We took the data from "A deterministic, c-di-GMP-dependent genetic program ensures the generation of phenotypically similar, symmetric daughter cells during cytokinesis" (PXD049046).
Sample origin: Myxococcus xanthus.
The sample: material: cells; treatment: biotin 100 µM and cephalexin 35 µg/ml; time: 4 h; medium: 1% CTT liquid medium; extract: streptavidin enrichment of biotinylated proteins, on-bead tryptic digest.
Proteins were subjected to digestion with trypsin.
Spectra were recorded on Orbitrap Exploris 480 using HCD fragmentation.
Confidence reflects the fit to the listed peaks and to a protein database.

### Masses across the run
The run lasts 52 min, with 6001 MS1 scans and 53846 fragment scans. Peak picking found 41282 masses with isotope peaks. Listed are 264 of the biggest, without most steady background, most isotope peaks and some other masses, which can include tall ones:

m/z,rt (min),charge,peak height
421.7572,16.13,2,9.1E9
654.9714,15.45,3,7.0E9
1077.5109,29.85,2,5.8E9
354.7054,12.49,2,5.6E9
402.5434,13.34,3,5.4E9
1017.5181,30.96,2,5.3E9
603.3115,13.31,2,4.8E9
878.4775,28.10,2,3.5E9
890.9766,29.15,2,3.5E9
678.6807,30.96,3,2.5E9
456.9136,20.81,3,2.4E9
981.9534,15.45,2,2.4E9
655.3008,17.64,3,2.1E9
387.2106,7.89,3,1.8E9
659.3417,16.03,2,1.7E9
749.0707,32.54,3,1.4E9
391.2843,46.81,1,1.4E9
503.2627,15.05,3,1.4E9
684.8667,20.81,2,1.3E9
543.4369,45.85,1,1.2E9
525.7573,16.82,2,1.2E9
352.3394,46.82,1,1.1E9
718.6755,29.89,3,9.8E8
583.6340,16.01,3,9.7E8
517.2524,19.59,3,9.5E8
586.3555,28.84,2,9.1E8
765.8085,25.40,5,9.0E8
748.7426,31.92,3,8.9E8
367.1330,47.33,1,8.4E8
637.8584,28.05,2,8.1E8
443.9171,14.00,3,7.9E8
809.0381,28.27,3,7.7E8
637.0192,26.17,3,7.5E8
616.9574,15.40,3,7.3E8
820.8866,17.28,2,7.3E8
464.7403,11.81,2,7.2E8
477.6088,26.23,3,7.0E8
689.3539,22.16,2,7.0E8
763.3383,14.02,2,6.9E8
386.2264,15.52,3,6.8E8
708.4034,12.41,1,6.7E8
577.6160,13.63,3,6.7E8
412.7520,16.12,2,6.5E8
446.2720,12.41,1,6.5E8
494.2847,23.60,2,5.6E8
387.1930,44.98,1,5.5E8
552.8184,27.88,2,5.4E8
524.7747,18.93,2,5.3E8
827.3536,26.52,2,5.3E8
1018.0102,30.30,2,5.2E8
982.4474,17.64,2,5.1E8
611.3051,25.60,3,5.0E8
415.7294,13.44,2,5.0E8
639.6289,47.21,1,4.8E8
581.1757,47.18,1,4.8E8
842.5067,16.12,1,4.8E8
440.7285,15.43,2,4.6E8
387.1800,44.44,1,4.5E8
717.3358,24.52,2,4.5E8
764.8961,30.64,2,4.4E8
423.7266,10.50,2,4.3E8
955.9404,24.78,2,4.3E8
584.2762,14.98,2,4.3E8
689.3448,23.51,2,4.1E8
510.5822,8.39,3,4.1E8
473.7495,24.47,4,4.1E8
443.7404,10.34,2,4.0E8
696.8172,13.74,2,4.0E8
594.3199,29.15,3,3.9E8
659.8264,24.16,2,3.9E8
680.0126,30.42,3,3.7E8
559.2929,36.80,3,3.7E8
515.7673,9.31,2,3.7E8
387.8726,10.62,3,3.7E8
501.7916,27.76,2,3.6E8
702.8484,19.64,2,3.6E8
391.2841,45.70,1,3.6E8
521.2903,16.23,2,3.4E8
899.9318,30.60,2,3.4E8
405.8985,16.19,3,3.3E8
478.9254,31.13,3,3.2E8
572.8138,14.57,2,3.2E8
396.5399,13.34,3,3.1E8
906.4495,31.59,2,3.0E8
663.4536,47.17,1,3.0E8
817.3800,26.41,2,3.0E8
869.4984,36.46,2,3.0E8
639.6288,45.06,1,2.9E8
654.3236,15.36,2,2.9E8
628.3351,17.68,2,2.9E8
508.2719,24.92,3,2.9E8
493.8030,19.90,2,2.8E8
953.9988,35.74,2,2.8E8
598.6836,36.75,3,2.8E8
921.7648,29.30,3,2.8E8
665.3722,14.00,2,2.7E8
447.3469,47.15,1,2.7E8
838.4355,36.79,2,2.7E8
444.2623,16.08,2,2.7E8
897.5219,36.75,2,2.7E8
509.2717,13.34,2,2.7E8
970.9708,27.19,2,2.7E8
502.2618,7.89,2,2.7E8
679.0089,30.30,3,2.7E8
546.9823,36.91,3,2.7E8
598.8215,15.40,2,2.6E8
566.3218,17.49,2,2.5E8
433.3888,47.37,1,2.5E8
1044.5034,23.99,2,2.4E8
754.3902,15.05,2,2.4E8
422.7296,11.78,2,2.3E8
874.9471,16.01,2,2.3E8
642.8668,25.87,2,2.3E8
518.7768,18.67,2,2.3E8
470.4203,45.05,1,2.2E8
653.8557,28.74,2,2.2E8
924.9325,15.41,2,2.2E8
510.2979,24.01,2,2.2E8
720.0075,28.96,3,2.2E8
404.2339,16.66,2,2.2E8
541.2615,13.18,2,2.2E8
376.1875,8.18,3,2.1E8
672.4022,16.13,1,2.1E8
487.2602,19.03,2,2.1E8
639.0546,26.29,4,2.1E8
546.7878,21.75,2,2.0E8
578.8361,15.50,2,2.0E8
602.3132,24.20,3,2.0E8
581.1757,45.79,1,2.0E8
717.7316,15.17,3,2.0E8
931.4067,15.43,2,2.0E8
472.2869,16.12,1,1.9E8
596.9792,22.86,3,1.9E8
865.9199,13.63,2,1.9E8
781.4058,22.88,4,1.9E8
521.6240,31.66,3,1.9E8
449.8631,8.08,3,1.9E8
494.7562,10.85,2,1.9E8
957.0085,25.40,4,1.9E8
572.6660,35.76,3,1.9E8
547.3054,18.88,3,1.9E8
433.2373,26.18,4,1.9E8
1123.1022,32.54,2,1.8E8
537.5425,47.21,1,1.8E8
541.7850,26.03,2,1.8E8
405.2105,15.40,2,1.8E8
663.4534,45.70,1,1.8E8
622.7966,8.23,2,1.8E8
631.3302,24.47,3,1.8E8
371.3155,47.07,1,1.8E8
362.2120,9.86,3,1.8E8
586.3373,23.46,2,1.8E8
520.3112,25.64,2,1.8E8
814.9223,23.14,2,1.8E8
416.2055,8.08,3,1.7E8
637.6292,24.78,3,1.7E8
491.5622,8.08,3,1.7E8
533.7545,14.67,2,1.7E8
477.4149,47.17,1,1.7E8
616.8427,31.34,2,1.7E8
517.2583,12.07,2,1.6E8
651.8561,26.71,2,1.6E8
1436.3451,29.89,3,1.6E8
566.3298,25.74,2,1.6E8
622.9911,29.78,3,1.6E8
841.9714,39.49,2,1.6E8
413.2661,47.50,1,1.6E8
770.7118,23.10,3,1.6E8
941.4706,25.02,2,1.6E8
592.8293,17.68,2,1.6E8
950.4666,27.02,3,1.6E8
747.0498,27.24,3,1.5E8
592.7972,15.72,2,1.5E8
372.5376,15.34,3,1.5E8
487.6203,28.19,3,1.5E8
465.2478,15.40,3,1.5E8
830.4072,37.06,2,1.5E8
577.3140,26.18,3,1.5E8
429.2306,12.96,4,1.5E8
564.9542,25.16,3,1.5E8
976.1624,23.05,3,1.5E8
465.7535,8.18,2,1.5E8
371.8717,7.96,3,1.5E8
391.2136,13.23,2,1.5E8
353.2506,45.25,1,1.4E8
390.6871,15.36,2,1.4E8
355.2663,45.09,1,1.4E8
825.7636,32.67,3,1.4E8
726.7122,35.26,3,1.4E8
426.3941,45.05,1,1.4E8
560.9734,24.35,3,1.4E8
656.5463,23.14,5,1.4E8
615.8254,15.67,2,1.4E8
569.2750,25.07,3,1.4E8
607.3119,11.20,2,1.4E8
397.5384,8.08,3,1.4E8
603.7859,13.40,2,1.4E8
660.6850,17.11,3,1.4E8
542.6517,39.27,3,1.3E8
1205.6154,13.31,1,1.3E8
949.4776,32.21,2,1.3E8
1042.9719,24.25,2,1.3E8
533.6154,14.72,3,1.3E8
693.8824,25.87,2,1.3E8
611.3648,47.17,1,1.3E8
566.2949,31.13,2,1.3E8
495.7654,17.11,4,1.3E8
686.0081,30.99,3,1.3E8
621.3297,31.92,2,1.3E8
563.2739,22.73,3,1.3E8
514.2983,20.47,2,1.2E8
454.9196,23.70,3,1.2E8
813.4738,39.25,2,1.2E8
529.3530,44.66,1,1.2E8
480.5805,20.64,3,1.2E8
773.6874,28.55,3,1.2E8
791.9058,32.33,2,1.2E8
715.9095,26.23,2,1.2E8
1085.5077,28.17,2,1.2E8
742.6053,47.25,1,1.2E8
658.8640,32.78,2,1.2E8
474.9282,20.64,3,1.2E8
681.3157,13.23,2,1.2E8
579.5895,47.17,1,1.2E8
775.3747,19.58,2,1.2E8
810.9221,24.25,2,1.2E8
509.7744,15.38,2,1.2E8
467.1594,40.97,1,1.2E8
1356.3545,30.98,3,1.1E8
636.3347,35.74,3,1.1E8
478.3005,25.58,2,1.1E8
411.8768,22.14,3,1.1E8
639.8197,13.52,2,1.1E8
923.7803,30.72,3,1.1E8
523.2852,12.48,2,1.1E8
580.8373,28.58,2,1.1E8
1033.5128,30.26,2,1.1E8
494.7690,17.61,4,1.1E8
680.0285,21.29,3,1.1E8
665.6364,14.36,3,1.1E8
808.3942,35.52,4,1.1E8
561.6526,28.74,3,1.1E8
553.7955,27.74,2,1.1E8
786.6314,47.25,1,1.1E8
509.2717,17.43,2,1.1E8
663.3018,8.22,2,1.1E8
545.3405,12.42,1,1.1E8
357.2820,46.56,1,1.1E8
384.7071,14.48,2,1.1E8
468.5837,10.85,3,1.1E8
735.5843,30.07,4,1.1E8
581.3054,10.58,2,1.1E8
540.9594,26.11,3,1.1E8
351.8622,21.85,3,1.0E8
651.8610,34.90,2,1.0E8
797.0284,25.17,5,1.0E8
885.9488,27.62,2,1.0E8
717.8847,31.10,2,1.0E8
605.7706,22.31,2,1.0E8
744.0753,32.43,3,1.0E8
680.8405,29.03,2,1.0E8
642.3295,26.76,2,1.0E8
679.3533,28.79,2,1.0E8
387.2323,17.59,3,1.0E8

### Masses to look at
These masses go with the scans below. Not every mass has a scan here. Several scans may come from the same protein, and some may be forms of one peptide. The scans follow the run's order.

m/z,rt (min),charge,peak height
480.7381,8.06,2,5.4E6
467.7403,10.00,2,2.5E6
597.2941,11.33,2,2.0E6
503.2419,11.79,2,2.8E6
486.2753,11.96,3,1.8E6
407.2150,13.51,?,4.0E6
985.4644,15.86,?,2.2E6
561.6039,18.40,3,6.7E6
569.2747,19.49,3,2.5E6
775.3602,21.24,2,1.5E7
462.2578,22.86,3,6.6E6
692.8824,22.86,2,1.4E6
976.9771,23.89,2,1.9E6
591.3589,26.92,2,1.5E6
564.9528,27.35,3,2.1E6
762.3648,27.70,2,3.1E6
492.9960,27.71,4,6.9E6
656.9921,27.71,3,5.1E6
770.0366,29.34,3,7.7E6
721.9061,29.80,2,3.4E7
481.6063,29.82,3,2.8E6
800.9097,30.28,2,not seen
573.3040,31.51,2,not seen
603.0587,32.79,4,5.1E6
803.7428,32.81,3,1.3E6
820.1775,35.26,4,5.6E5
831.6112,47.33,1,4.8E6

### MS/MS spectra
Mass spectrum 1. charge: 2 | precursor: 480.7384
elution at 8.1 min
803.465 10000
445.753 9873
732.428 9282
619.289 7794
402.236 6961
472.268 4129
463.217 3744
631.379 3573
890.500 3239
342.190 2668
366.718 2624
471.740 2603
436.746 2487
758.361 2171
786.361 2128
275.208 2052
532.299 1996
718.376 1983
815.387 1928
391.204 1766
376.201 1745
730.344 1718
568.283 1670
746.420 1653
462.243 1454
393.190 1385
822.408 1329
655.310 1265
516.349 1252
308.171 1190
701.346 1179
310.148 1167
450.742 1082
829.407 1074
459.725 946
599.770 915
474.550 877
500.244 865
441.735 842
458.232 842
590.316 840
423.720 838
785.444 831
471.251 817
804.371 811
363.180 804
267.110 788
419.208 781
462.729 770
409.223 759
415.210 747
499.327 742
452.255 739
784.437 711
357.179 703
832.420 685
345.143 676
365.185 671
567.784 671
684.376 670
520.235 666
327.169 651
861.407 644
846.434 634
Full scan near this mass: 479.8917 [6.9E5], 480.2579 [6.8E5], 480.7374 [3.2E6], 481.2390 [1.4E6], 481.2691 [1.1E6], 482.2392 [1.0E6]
Assignment: GAGRPESMR - leaning
Ion assignments: y5++ at 310.148, b4+ at 342.190, y3+ at 393.190, precursor-H2O++ at 471.740, b6+ at 568.283, y5+ at 619.289, b7+ at 655.310, y6-NH3+ at 758.361, b8+ at 786.361, y7-NH3+ at 815.387, y7+ at 832.420

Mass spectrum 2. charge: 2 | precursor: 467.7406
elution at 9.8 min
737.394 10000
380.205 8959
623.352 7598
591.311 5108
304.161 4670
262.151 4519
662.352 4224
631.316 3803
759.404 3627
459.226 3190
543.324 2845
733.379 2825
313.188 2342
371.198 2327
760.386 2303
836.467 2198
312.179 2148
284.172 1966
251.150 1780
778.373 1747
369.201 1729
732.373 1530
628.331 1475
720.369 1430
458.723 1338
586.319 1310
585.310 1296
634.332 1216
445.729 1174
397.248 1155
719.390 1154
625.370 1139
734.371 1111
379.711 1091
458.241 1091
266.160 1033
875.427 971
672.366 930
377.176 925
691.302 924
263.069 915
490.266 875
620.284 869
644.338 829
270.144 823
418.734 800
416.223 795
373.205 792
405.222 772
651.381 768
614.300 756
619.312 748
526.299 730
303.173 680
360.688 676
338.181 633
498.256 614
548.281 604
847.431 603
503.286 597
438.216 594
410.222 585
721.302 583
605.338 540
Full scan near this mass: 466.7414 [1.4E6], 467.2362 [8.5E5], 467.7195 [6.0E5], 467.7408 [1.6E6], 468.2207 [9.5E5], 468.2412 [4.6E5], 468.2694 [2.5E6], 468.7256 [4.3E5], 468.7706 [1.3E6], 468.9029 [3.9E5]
Assignment: RFTPEER - leaning
Ion assignments: y2+ at 304.161, b3+ at 405.222, precursor-NH3++ at 459.226, b5-NH3+ at 614.300, b5+ at 631.316, y6+ at 778.373

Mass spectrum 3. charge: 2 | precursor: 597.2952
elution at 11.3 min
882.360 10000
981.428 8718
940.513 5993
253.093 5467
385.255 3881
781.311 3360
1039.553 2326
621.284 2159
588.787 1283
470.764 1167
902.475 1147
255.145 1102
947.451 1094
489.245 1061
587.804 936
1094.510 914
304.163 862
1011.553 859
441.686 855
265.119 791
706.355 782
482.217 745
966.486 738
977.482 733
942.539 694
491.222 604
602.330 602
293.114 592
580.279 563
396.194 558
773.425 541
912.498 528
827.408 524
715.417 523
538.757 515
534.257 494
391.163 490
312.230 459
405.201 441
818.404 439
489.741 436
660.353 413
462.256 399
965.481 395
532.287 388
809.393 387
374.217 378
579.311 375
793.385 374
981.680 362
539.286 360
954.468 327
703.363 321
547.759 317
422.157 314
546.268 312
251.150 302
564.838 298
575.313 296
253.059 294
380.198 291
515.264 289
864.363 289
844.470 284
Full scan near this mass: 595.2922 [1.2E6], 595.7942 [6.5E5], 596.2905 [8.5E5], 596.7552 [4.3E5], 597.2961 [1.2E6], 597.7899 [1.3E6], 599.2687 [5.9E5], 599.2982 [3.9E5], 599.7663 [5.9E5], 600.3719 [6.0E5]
Assignment: VLVTC[+57.0215]STEER - confident
Ion assignments: y2+ at 304.163, b3+ at 312.230, y6++ at 391.163, y7++ at 441.686, y8-H2O++ at 482.217, y8++ at 491.222, y4+ at 534.257, y9-H2O++ at 538.757, y9++ at 547.759, precursor-NH3++ at 588.787, y5+ at 621.284, y6+ at 781.311, y7-H2O+ at 864.363, y7+ at 882.360, y8+ at 981.428, y9+ at 1094.510
Probably mixed in: YEELQQTAGR, charge 2, m/z 597.79; its peaks: b2+ at 293.114, b3+ at 422.157, y5+ at 532.287, y7+ at 773.425, y8+ at 902.475

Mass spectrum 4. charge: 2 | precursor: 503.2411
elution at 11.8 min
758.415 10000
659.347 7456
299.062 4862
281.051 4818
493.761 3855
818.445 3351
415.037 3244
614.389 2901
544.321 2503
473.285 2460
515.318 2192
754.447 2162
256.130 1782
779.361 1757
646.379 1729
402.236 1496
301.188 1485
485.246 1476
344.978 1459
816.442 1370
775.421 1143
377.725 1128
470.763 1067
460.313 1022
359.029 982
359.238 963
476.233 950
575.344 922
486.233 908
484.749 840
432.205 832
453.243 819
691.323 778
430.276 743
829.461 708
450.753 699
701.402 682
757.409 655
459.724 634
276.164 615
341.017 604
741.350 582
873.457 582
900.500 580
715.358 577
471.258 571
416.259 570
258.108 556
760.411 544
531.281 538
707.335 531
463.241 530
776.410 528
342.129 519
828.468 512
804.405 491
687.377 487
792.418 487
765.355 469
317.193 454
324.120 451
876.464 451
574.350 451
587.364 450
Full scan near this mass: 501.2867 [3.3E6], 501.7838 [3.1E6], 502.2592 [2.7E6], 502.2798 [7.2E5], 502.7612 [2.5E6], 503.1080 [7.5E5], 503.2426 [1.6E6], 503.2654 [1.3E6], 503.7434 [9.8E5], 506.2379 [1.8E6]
Assignment: SC[+57.0215]VDNALAR - confident
Ion assignments: y3+ at 359.238, y4+ at 430.276, y8++ at 459.724, y5+ at 544.321, y6+ at 659.347, y7+ at 758.415

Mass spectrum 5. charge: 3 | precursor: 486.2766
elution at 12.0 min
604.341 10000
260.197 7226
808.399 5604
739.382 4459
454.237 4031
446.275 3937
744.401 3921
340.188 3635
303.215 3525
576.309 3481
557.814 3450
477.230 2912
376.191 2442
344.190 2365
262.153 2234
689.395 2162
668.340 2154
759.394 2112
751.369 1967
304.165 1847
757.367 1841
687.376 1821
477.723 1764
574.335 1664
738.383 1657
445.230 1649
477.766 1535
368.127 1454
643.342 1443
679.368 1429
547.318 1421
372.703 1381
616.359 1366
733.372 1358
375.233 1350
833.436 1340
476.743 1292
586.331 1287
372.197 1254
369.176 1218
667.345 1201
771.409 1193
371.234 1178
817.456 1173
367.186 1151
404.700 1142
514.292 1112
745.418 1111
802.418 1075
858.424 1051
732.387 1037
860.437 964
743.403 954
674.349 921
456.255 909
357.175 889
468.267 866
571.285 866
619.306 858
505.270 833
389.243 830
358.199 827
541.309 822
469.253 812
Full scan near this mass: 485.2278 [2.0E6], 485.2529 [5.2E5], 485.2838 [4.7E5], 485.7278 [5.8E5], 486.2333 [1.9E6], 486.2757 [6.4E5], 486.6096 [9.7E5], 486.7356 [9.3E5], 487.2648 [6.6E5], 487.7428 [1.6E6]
Assignment: VDKPTVQLSADKR - fairly confident
Ion assignments: y2+ at 303.215, y10++ at 557.814, y5+ at 576.309, y12++ at 679.368, y6+ at 689.395, y7+ at 817.456
Probably mixed in: YGM[+15.9949]GTAISR, charge 2, m/z 486.23; its peaks: y2+ at 262.153, b3+ at 368.127, y3+ at 375.233, y4+ at 446.275, y5+ at 547.318, y6+ at 604.341, y8+ at 808.399

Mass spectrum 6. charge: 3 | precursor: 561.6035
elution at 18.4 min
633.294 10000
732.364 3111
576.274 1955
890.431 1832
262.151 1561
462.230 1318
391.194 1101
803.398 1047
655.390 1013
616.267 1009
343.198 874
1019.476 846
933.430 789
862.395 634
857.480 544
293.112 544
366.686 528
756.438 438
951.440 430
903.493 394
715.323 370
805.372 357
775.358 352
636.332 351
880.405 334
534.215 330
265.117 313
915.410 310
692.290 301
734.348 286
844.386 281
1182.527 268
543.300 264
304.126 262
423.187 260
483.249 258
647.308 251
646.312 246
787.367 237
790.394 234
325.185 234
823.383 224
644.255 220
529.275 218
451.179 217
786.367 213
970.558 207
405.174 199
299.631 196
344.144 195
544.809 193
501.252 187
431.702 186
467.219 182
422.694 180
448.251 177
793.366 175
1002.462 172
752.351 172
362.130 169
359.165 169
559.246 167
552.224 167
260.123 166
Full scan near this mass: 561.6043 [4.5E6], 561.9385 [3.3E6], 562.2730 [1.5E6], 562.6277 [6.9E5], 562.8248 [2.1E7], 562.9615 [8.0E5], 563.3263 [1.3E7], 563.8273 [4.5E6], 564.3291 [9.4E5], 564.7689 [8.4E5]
Assignment: ATEGTSVFASRDEAGGK - leaning or ATEGTSVFSARDEAGGK - doubtful
These differ by one swap of neighbours.
Ion assignments for the first candidate: int SRD at 359.165, y7++ at 366.686, b7+ at 646.312, y7+ at 732.364, b8-H2O+ at 775.358, b8+ at 793.366, y9+ at 890.431, b10-H2O+ at 933.430, b10+ at 951.440, y10-H2O+ at 1019.476

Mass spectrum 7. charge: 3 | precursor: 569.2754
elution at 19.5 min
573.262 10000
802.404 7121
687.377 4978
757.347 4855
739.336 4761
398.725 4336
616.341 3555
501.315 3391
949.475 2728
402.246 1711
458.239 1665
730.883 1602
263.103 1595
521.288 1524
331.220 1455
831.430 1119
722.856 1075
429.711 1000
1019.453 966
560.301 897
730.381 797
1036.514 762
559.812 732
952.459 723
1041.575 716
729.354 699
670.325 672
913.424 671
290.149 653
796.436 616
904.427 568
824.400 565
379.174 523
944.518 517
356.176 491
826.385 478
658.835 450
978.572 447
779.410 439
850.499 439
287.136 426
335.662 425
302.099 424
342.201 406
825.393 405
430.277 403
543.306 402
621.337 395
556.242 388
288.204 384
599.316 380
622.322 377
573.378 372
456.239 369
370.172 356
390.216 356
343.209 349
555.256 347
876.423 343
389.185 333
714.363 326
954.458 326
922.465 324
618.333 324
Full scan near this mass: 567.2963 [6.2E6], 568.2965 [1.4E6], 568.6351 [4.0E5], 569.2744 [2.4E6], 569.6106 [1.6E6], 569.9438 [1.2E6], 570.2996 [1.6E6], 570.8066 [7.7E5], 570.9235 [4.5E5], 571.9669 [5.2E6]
Assignment: RSVDDPSFDADVNIR - confident
Ion assignments: int FD at 263.103, b5++ at 287.136, y2+ at 288.204, int DAD at 302.099, b6++ at 335.662, b3+ at 343.209, b7-H2O++ at 370.172, b7++ at 379.174, y3+ at 402.246, b4+ at 458.239, y4+ at 501.315, b5-H2O+ at 555.256, b5-NH3+ at 556.242, b5+ at 573.262, y5-NH3+ at 599.316, y5+ at 616.341, b6+ at 670.325, y6+ at 687.377, a7+ at 729.354, b7-H2O+ at 739.336, b7+ at 757.347, y7+ at 802.404, a8+ at 876.423, b8+ at 904.427, y8+ at 949.475, b9+ at 1019.453, y9+ at 1036.514

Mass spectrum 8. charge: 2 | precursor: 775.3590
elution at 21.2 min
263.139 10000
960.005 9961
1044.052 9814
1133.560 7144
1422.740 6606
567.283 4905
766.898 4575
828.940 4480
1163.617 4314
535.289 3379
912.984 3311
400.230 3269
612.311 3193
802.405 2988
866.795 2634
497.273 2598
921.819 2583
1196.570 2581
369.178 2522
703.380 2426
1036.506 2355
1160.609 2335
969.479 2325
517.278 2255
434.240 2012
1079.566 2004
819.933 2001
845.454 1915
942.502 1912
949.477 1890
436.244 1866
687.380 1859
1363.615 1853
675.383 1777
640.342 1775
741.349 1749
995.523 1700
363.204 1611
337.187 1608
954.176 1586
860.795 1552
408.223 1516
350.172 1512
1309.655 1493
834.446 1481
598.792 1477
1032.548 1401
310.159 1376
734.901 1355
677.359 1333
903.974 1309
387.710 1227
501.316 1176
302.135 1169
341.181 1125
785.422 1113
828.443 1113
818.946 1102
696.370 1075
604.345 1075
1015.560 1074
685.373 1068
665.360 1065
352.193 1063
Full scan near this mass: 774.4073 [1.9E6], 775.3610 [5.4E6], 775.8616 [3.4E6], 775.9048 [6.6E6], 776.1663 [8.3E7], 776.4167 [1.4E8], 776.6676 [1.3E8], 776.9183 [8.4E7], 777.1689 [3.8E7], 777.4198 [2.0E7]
Compared with scan 7, this peptide measures about 156.10 Da lighter. The peaks in common include scan 7's y4+, y6+, y7+, y8+ and y9+. Shifted by that mass: that scan's b4+ to 302.135 (b3+ here).
Assignment: SVDDPSFDADVNIR - confident
Ion assignments: b3+ at 302.135, y4+ at 501.316, y10++ at 567.283, y6+ at 687.380, y7+ at 802.405, y8+ at 949.477, y9+ at 1036.506, y10+ at 1133.560, y12+ at 1363.615

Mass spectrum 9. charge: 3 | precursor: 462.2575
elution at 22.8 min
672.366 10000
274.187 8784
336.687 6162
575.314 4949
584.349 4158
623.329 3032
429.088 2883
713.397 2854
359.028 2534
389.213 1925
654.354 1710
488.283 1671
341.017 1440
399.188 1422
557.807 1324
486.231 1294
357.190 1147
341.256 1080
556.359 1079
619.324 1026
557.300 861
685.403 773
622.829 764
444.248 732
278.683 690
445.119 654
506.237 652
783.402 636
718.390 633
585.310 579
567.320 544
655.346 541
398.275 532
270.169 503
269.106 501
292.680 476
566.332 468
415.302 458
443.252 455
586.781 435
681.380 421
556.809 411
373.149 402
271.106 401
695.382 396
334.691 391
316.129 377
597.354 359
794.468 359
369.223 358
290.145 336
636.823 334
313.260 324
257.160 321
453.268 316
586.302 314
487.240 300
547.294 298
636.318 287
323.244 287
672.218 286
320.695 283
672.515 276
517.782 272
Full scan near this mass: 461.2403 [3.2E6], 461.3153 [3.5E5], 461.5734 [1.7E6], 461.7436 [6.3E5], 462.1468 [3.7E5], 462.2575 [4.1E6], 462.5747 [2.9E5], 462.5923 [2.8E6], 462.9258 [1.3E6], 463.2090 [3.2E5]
Assignment: KVLGWEPSVDVR - confident
Ion assignments: y2-NH3+ at 257.160, y2+ at 274.187, b5++ at 292.680, a3+ at 313.260, int WE at 316.129, b3-H2O+ at 323.244, y6++ at 336.687, b3+ at 341.256, int LGW at 357.190, int GWE at 373.149, y3+ at 389.213, b4+ at 398.275, int PSVD at 399.188, int LGWE at 486.231, y4+ at 488.283, a5+ at 556.359, y5-H2O+ at 557.300, y5+ at 575.314, b5+ at 584.349, y6-H2O+ at 654.354, y6-NH3+ at 655.346, y6+ at 672.366, a6+ at 685.403, b6-H2O+ at 695.382, b6+ at 713.397, y7-H2O+ at 783.402

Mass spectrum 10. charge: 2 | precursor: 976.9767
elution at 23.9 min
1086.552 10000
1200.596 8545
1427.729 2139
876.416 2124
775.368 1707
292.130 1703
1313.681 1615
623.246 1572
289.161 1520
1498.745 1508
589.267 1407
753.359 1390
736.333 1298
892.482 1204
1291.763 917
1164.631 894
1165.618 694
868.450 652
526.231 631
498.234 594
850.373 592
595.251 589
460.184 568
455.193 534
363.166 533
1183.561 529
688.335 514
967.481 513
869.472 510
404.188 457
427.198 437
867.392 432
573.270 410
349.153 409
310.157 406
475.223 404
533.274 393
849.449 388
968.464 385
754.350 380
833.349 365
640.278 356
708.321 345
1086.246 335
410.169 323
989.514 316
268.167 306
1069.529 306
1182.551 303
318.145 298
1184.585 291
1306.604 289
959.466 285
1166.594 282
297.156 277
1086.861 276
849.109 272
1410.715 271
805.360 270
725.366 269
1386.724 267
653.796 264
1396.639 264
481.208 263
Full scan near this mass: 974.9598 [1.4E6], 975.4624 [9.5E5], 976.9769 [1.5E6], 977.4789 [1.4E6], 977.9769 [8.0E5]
Assignment: GYAYANINPITSVNADNR - confident
Ion assignments: y2+ at 289.161, b3+ at 292.130, int YAN at 349.153, y3+ at 404.188, a4+ at 427.198, b4+ at 455.193, y4+ at 475.223, a5+ at 498.234, b5+ at 526.231, y5+ at 589.267, b6-NH3+ at 623.246, b6+ at 640.278, y6+ at 688.335, a7+ at 725.366, b7-NH3+ at 736.333, b7+ at 753.359, y7+ at 775.368, b8-NH3+ at 850.373, b8+ at 867.392, y8+ at 876.416, precursor-NH3++ at 968.464, y9+ at 989.514, y10-NH3+ at 1069.529, y10+ at 1086.552, y11-NH3+ at 1183.561, y11+ at 1200.596, y12+ at 1313.681, y13-NH3+ at 1410.715, y13+ at 1427.729, y14+ at 1498.745

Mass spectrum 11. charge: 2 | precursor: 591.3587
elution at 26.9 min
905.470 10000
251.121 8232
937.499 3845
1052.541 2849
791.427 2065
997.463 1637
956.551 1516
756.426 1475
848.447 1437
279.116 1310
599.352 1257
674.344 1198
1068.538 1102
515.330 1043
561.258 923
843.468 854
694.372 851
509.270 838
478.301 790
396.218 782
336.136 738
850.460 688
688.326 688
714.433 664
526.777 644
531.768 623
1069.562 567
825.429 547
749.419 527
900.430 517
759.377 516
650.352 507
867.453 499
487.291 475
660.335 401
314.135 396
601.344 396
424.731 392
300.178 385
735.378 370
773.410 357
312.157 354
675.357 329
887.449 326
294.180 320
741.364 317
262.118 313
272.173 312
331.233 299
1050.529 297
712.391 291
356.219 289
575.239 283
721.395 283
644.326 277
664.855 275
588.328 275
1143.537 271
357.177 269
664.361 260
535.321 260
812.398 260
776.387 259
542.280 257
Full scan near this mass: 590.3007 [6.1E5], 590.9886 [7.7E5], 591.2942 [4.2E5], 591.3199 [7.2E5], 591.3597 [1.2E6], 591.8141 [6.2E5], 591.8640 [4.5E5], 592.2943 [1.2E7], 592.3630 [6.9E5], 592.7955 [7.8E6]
Assignment: no confident match
A peptide near this m/z would explain some peaks: MFGGPTDFLAK, charge 2, m/z 592.29; its peaks: b2+ at 279.116, y3+ at 331.233, b3+ at 336.136, y4+ at 478.301, y6+ at 694.372, y7+ at 791.427, y8+ at 848.447, y9+ at 905.470, y10+ at 1052.541

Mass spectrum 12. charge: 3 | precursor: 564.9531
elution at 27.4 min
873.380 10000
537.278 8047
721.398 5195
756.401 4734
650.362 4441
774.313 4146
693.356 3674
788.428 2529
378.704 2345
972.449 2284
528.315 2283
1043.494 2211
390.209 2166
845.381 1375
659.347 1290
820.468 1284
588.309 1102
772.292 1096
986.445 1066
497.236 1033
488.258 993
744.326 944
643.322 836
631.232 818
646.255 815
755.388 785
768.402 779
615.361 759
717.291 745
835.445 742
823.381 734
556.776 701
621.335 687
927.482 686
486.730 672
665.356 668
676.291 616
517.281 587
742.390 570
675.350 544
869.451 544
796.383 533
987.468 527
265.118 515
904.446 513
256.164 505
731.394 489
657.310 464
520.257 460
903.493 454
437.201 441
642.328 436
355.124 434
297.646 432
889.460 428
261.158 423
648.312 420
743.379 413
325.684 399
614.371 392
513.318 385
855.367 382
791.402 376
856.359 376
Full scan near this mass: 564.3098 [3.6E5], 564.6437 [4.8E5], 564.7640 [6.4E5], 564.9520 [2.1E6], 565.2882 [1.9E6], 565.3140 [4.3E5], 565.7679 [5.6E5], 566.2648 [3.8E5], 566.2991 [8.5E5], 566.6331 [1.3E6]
Assignment: [-17.0265]-QNPHGEAGVVAIFSQR - confident
Ion assignments: int GVV at 256.164, int IF at 261.158, y5++ at 325.684, y3+ at 390.209, b9++ at 437.201, b10++ at 486.730, y4-NH3+ at 520.257, y4+ at 537.278, b13-H2O++ at 643.322, b6+ at 646.255, y5+ at 650.362, b7+ at 717.291, y6+ at 721.398, b8+ at 774.313, y15++ at 791.402, y7+ at 820.468, b9-H2O+ at 855.367, b9-NH3+ at 856.359, b9+ at 873.380, b10+ at 972.449, b11+ at 1043.494

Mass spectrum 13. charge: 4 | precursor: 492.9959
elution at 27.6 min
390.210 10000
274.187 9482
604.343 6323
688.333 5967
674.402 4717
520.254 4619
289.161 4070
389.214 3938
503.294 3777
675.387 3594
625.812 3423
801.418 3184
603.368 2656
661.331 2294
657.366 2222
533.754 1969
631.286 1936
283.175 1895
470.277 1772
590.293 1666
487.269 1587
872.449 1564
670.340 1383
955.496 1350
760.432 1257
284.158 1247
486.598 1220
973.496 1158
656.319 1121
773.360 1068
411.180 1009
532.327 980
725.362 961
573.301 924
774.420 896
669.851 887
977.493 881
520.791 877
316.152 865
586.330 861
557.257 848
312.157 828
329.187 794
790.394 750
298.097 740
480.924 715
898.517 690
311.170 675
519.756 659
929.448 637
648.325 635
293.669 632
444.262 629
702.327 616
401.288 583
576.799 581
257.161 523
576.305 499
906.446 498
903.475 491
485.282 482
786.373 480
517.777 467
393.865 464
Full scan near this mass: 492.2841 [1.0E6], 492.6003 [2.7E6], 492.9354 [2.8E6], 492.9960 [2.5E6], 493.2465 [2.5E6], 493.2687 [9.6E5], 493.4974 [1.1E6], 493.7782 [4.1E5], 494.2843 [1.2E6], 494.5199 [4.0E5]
Assignment: SEKPDVLC[+57.0215]HLAAQMDVR - confident
Ion assignments: y2-NH3+ at 257.161, y2+ at 274.187, int PDV at 312.157, y5-NH3++ at 316.152, y3+ at 389.214, b10+++ at 393.865, int LC[+57.0215]H at 411.180, y4+ at 520.254, b9++ at 533.754, b5+ at 557.257, b10++ at 590.293, b11++ at 625.812, y5-NH3+ at 631.286, b6+ at 656.319, b12++ at 661.331, y6-NH3+ at 702.327, b13++ at 725.362, y7-NH3+ at 773.360, y7+ at 790.394, y8+ at 903.475, b8+ at 929.448
Probably mixed in: KAMLEDIATLTGGR, charge 3, m/z 492.60; its peaks: y3+ at 289.161, y4+ at 390.210, b4+ at 444.262, y5+ at 503.294, y6+ at 604.343, b6+ at 688.333, b7+ at 801.418, b8+ at 872.449, b9+ at 973.496

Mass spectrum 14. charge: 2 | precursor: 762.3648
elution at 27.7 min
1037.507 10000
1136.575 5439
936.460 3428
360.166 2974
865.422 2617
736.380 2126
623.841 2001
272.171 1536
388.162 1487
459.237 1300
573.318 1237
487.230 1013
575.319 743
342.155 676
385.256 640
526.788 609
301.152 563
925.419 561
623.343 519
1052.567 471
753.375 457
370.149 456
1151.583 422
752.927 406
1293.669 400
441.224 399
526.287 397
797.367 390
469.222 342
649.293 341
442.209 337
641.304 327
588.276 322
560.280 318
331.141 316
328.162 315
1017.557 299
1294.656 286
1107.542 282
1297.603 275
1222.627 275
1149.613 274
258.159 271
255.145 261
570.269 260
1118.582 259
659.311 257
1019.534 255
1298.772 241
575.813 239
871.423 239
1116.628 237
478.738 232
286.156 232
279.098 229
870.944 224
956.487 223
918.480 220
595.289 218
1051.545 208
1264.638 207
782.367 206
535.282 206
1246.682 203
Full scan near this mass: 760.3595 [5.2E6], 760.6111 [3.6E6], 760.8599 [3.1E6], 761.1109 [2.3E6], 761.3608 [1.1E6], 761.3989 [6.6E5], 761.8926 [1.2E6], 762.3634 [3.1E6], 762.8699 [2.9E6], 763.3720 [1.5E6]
Assignment: GSGWVTAEYGMLPR - fairly confident
Ion assignments: y2-NH3+ at 255.145, int WV-CO at 258.159, y2+ at 272.171, int WV at 286.156, int SGW at 331.141, a4+ at 360.166, b4-H2O+ at 370.149, y3+ at 385.256, b4+ at 388.162, a5+ at 459.237, b5-H2O+ at 469.222, b5+ at 487.230, y10-NH3++ at 560.280, b6-H2O+ at 570.269, y5+ at 573.318, b6+ at 588.276, b7-H2O+ at 641.304, b7+ at 659.311, y6+ at 736.380, y7+ at 865.422, y8+ at 936.460, y9+ at 1037.507, y10+ at 1136.575
Probably mixed in: TQAALLQAMQEYR, charge 2, m/z 761.89; its peaks: b3+ at 301.152, y7+ at 925.419, y9+ at 1151.583, y10+ at 1222.627, y11+ at 1293.669

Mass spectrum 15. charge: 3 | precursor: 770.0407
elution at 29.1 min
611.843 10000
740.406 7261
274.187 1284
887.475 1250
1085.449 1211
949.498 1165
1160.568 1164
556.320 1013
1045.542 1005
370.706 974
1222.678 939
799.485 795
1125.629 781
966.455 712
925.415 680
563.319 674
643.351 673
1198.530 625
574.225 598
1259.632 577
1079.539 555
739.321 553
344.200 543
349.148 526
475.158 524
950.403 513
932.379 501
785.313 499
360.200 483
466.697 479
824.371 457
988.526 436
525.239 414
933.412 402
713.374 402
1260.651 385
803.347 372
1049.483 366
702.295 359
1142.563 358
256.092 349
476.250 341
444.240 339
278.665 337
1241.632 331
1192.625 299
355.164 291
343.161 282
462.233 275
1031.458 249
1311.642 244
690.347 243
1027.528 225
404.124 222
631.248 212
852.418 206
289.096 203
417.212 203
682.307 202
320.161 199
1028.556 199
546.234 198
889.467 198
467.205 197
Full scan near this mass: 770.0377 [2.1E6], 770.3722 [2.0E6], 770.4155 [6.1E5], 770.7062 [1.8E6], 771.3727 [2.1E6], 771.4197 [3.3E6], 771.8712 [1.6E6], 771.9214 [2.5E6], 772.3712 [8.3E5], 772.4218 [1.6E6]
Assignment: AC[+57.0215]QDVGATFVVDGTFPSPVGQR - confident
Ion assignments: y5++ at 278.665, int C[+57.0215]Q at 289.096, int ATF at 320.161, int QDV at 343.161, y3+ at 360.200, y7++ at 370.706, int C[+57.0215]QD at 404.124, y8++ at 444.240, b4+ at 475.158, a5+ at 546.234, y5+ at 556.320, b5+ at 574.225, b6+ at 631.248, y6+ at 643.351, b7+ at 702.295, y7+ at 740.406, b8-H2O+ at 785.313, b8+ at 803.347, y8+ at 887.475, b9-H2O+ at 932.379, b9+ at 950.403, y9+ at 988.526, y10-H2O+ at 1027.528, b10-H2O+ at 1031.458, y10+ at 1045.542, b10+ at 1049.483, y11-H2O+ at 1142.563, y11+ at 1160.568, y12-H2O+ at 1241.632, y12+ at 1259.632

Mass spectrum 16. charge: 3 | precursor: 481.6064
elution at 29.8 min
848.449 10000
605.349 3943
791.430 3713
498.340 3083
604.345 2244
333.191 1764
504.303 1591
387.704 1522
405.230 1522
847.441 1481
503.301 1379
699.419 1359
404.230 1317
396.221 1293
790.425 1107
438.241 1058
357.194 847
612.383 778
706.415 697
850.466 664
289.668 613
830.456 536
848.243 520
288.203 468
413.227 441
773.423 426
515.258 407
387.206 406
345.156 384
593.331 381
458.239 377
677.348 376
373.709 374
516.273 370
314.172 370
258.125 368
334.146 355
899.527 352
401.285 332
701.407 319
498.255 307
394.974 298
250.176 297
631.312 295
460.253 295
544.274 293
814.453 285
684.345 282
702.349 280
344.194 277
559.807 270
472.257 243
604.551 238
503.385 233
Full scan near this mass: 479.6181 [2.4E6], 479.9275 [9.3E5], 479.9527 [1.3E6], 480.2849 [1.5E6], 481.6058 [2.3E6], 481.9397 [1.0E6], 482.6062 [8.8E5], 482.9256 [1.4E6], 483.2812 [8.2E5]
Assignment: MVLAESISNPLLR - fairly confident
Ion assignments: y2+ at 288.203, b3+ at 344.194, y3+ at 401.285, y4+ at 498.340, b5+ at 544.274, y5+ at 612.383, b6+ at 631.312, y6+ at 699.419, y8+ at 899.527

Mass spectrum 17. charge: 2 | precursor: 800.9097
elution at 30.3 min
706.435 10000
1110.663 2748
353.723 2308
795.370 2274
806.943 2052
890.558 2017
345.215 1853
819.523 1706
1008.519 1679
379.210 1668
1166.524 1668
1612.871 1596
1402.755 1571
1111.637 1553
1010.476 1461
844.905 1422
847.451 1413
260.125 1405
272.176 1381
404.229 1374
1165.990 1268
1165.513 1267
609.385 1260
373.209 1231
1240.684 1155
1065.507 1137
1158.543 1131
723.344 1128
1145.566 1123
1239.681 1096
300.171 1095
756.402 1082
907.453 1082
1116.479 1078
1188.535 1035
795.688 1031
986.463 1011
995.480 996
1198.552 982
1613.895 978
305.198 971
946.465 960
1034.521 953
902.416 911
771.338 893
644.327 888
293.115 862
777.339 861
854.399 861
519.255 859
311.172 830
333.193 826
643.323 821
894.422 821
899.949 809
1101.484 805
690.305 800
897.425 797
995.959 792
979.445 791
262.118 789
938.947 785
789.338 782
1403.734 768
Assignment: no confident match

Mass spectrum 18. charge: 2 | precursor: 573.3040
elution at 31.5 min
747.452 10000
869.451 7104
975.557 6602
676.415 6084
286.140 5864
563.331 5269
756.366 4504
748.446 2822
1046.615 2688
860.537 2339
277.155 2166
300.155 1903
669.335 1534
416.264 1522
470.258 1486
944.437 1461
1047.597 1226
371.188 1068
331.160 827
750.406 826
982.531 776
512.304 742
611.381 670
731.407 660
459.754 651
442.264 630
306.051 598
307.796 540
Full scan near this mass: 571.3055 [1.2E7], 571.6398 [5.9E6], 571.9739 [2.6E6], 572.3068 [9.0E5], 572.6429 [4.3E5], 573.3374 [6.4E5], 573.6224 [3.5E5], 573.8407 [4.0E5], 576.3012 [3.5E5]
Assignment: YLLSAEFFR - confident
Ion assignments: b2+ at 277.155, y5+ at 669.335, y6+ at 756.366, y7+ at 869.451, y8+ at 982.531
Probably mixed in: VADLAIFQLR, charge 2, m/z 573.34; its peaks: b3+ at 286.140, y3+ at 416.264, b5+ at 470.258, y4+ at 563.331, y5+ at 676.415, y6+ at 747.452, y7+ at 860.537, y8+ at 975.557

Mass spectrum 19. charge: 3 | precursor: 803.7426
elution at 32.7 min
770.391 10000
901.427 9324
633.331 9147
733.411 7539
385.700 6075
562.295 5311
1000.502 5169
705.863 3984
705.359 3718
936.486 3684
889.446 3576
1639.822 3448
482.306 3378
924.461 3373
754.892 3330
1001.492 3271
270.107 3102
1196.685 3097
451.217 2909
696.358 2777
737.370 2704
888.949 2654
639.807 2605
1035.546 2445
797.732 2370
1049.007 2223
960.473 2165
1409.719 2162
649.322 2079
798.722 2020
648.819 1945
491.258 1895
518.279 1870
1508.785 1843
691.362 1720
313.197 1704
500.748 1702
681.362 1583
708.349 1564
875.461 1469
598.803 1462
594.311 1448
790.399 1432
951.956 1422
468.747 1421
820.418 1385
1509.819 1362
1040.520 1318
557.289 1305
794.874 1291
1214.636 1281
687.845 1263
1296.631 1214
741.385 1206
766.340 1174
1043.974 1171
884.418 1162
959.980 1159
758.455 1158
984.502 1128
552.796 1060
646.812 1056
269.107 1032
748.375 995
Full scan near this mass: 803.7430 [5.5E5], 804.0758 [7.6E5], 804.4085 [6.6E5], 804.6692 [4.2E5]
Assignment: VGRPGPSLGDVC[+57.0215]TLVMHAASASAR - confident
Ion assignments: int MH at 269.107, b3+ at 313.197, y8++ at 385.700, y9++ at 451.217, b10++ at 468.747, y5+ at 491.258, y10++ at 500.748, b11++ at 518.279, y11++ at 557.289, y6+ at 562.295, y12-H2O++ at 598.803, y7+ at 633.331, b13-H2O++ at 639.807, b13++ at 648.819, b13++ isotope at 649.322, y13++ at 687.845, b14-H2O++ at 696.358, b14++ at 705.359, b14++ isotope at 705.863, y14++ at 737.370, b15++ at 754.892, y8+ at 770.391, y15++ at 794.874, precursor-H2O+++ at 797.732, b16++ at 820.418, y9-NH3+ at 884.418, b17++ at 888.949, b17++ isotope at 889.446, y9+ at 901.427, b18++ at 924.461, b10+ at 936.486, b19++ at 959.980, b19++ isotope at 960.473, y10+ at 1000.502, b11+ at 1035.546, y21++ at 1049.007, y12+ at 1214.636, b13+ at 1296.631, b14+ at 1409.719, b15+ at 1508.785, b16+ at 1639.822

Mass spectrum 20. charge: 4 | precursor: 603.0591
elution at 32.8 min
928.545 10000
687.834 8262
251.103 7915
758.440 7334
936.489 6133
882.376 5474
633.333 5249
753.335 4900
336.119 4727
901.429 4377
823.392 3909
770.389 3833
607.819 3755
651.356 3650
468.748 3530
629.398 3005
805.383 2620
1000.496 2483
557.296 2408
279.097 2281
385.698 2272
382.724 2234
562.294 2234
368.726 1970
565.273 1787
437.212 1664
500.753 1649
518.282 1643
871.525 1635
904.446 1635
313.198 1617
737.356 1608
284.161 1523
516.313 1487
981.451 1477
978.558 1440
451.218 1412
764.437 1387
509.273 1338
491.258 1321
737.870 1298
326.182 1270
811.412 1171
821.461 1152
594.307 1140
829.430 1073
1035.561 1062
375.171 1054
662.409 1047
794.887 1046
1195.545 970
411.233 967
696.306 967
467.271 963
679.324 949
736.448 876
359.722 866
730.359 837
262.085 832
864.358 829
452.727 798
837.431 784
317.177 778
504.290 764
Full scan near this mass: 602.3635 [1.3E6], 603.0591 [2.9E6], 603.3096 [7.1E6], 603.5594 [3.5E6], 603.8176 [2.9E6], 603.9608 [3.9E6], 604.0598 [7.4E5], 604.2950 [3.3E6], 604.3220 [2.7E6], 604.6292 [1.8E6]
Same neutral mass as scan 19, at another charge and at about the same time. Recurring here: that scan's y8++, y9+, y9++, y10+, y10++, y11++, y13++ and y15++.
Assignment: VGRPGPSLGDVC[+57.0215]TLVMHAASASAR - confident
Ion assignments: int C[+57.0215]T at 262.085, b3+ at 313.198, b7-H2O++ at 317.177, b7++ at 326.182, int C[+57.0215]TL at 375.171, b8++ at 382.724, y8++ at 385.698, b9++ at 411.233, y9++ at 451.218, b5+ at 467.271, b10++ at 468.748, y5+ at 491.258, y10++ at 500.753, b11-H2O++ at 509.273, b11++ at 518.282, y11++ at 557.296, y6+ at 562.294, y12++ at 607.819, y7+ at 633.333, b7+ at 651.356, y13-NH3++ at 679.324, y13++ at 687.834, a8+ at 736.448, b8+ at 764.437, y8+ at 770.389, y15++ at 794.887, b16-H2O++ at 811.412, b9+ at 821.461, y16++ at 823.392, y9+ at 901.429, b10+ at 936.489, y10+ at 1000.496, b11+ at 1035.561
Probably mixed in: GLETTLDVVEGMQFDR, charge 3, m/z 603.96; its peaks: y3+ at 437.212, y4+ at 565.273, b7+ at 730.359, y6+ at 753.335, b8+ at 829.430, y7+ at 882.376, y8+ at 981.451, y10+ at 1195.545

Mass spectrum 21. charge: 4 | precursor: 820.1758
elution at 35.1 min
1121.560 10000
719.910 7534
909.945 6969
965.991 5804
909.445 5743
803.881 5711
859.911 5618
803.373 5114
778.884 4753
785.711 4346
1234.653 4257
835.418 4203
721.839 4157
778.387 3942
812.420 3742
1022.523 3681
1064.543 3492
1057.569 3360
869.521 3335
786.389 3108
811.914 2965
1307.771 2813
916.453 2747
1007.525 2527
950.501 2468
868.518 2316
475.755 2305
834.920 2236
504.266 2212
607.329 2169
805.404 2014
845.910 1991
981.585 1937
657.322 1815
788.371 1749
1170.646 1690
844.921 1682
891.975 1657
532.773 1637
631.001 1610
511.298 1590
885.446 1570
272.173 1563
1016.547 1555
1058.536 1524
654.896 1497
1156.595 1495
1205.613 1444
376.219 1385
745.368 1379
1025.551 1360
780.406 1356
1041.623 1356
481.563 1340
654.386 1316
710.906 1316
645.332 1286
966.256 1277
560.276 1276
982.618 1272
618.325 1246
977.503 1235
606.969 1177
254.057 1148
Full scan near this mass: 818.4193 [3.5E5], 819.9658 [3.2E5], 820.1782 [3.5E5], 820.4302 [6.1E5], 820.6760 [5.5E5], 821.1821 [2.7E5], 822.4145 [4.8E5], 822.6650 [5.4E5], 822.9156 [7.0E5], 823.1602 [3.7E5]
Assignment: VIYPGLTSHPDHATAQELLLGGGPM[+15.9949]VAFEIK - fairly confident
Ion assignments: b3+ at 376.219, y8++ at 475.755, y9++ at 504.266, y10++ at 532.773, b14++ at 745.368, b16++ at 844.921, b17++ at 909.445, b17++ isotope at 909.945, y8+ at 950.501, b18++ at 965.991, y9+ at 1007.525, b19++ at 1022.523, y11-CH4SO+ at 1057.569, y10+ at 1064.543, y11+ at 1121.560, y12-CH4SO+ at 1170.646, y12+ at 1234.653

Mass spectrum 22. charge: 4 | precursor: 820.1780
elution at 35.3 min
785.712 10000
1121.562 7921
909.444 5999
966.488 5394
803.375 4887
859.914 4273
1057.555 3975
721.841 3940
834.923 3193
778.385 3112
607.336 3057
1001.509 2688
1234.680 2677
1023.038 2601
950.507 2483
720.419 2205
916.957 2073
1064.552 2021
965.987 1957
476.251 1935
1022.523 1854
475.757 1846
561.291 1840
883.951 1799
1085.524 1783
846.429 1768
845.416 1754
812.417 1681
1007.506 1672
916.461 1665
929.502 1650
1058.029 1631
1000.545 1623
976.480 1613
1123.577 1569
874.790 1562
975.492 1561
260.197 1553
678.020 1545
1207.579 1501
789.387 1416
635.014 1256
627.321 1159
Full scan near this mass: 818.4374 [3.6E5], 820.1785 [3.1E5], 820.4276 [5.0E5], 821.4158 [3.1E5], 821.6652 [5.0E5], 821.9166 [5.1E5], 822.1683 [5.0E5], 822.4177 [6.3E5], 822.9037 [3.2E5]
The same precursor as scan 21 and at about the same time. Recurring here: that scan's b17++, b18++, b19++, y8+, y8++, y9+, y10+ and y11+.
Assignment: VIYPGLTSHPDHATAQELLLGGGPM[+15.9949]VAFEIK - fairly confident
Ion assignments: y2+ at 260.197, y8++ at 475.757, y11++ at 561.291, y5+ at 607.336, y24+++ at 845.416, b17++ at 909.444, y8+ at 950.507, b18++ at 965.987, y10-CH4SO+ at 1000.545, y9+ at 1007.506, b19++ at 1022.523, y10+ at 1064.552, y11+ at 1121.562

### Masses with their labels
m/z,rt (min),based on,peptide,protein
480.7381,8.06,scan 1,GAGRPESMR (uncertain),"Cys/Met metabolism PLP-dependent enzyme (Q1DAY0), if the peptide is right"
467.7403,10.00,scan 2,RFTPEER (uncertain),"Cys/Met metabolism PLP-dependent enzyme (Q1DAY0), if the peptide is right"
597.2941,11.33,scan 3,VLVTC[+57.0215]STEER,rph
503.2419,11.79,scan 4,SC[+57.0215]VDNALAR,galE
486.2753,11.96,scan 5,VDKPTVQLSADKR,Outer membrane protein assembly factor BamA (A0AAE6G2E6)
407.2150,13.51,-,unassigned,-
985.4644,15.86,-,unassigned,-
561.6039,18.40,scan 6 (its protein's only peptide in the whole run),ATEGTSVFASRDEAGGK (uncertain),"Glycosyl hydrolase (Q1CVL8), if the peptide is right (rests on one peptide)"
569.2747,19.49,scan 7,RSVDDPSFDADVNIR,galE
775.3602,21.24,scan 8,SVDDPSFDADVNIR,galE
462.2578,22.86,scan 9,KVLGWEPSVDVR,galE
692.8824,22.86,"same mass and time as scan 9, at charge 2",KVLGWEPSVDVR,galE
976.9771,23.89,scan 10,GYAYANINPITSVNADNR,Outer membrane protein assembly factor BamA (A0AAE6G2E6)
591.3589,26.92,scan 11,unassigned,-
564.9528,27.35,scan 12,[-17.0265]-QNPHGEAGVVAIFSQR,galE
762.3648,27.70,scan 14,GSGWVTAEYGMLPR,rph
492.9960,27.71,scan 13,SEKPDVLC[+57.0215]HLAAQMDVR,galE
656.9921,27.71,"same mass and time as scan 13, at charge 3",SEKPDVLC[+57.0215]HLAAQMDVR,galE
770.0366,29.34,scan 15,AC[+57.0215]QDVGATFVVDGTFPSPVGQR,Cys/Met metabolism PLP-dependent enzyme (Q1DAY0)
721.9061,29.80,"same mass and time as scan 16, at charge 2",MVLAESISNPLLR,Cys/Met metabolism PLP-dependent enzyme (Q1DAY0)
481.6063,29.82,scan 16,MVLAESISNPLLR,Cys/Met metabolism PLP-dependent enzyme (Q1DAY0)
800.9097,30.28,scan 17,unassigned,-
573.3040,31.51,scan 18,YLLSAEFFR,Outer membrane protein assembly factor BamA (A0AAE6G2E6)
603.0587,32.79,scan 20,VGRPGPSLGDVC[+57.0215]TLVMHAASASAR,Cys/Met metabolism PLP-dependent enzyme (Q1DAY0)
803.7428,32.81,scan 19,VGRPGPSLGDVC[+57.0215]TLVMHAASASAR,Cys/Met metabolism PLP-dependent enzyme (Q1DAY0)
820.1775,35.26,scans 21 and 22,VIYPGLTSHPDHATAQELLLGGGPM[+15.9949]VAFEIK,Cys/Met metabolism PLP-dependent enzyme (Q1DAY0)
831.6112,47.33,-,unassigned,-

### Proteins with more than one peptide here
- Scans 3 and 14: 2 peptides of Ribonuclease PH (rph, Q1DAT4). These scans cover residues 37-46 and 55-68 of its 237 residues.
- Scans 4, 7, 8, 9, 12 and 13: 6 peptides of UDP-glucose 4-epimerase (galE, Q1D6M2). These scans cover residues 63-94, 176-191 and 272-292 of its 314 residues.
- Scans 5, 10 and 18: 3 peptides of Outer membrane protein assembly factor BamA (BHS09_23415, A0AAE6G2E6). These scans cover residues 299-311, 377-394 and 543-551 of its 828 residues.
- Scans 15, 16, 19, 20, 21 and 22: 4 peptides of Cys/Met metabolism PLP-dependent enzyme (MXAN_1955, Q1DAY0). These scans cover residues 148-160, 170-191, 282-312 and 328-351 of its 394 residues. Scans 1 and 2 may belong here too.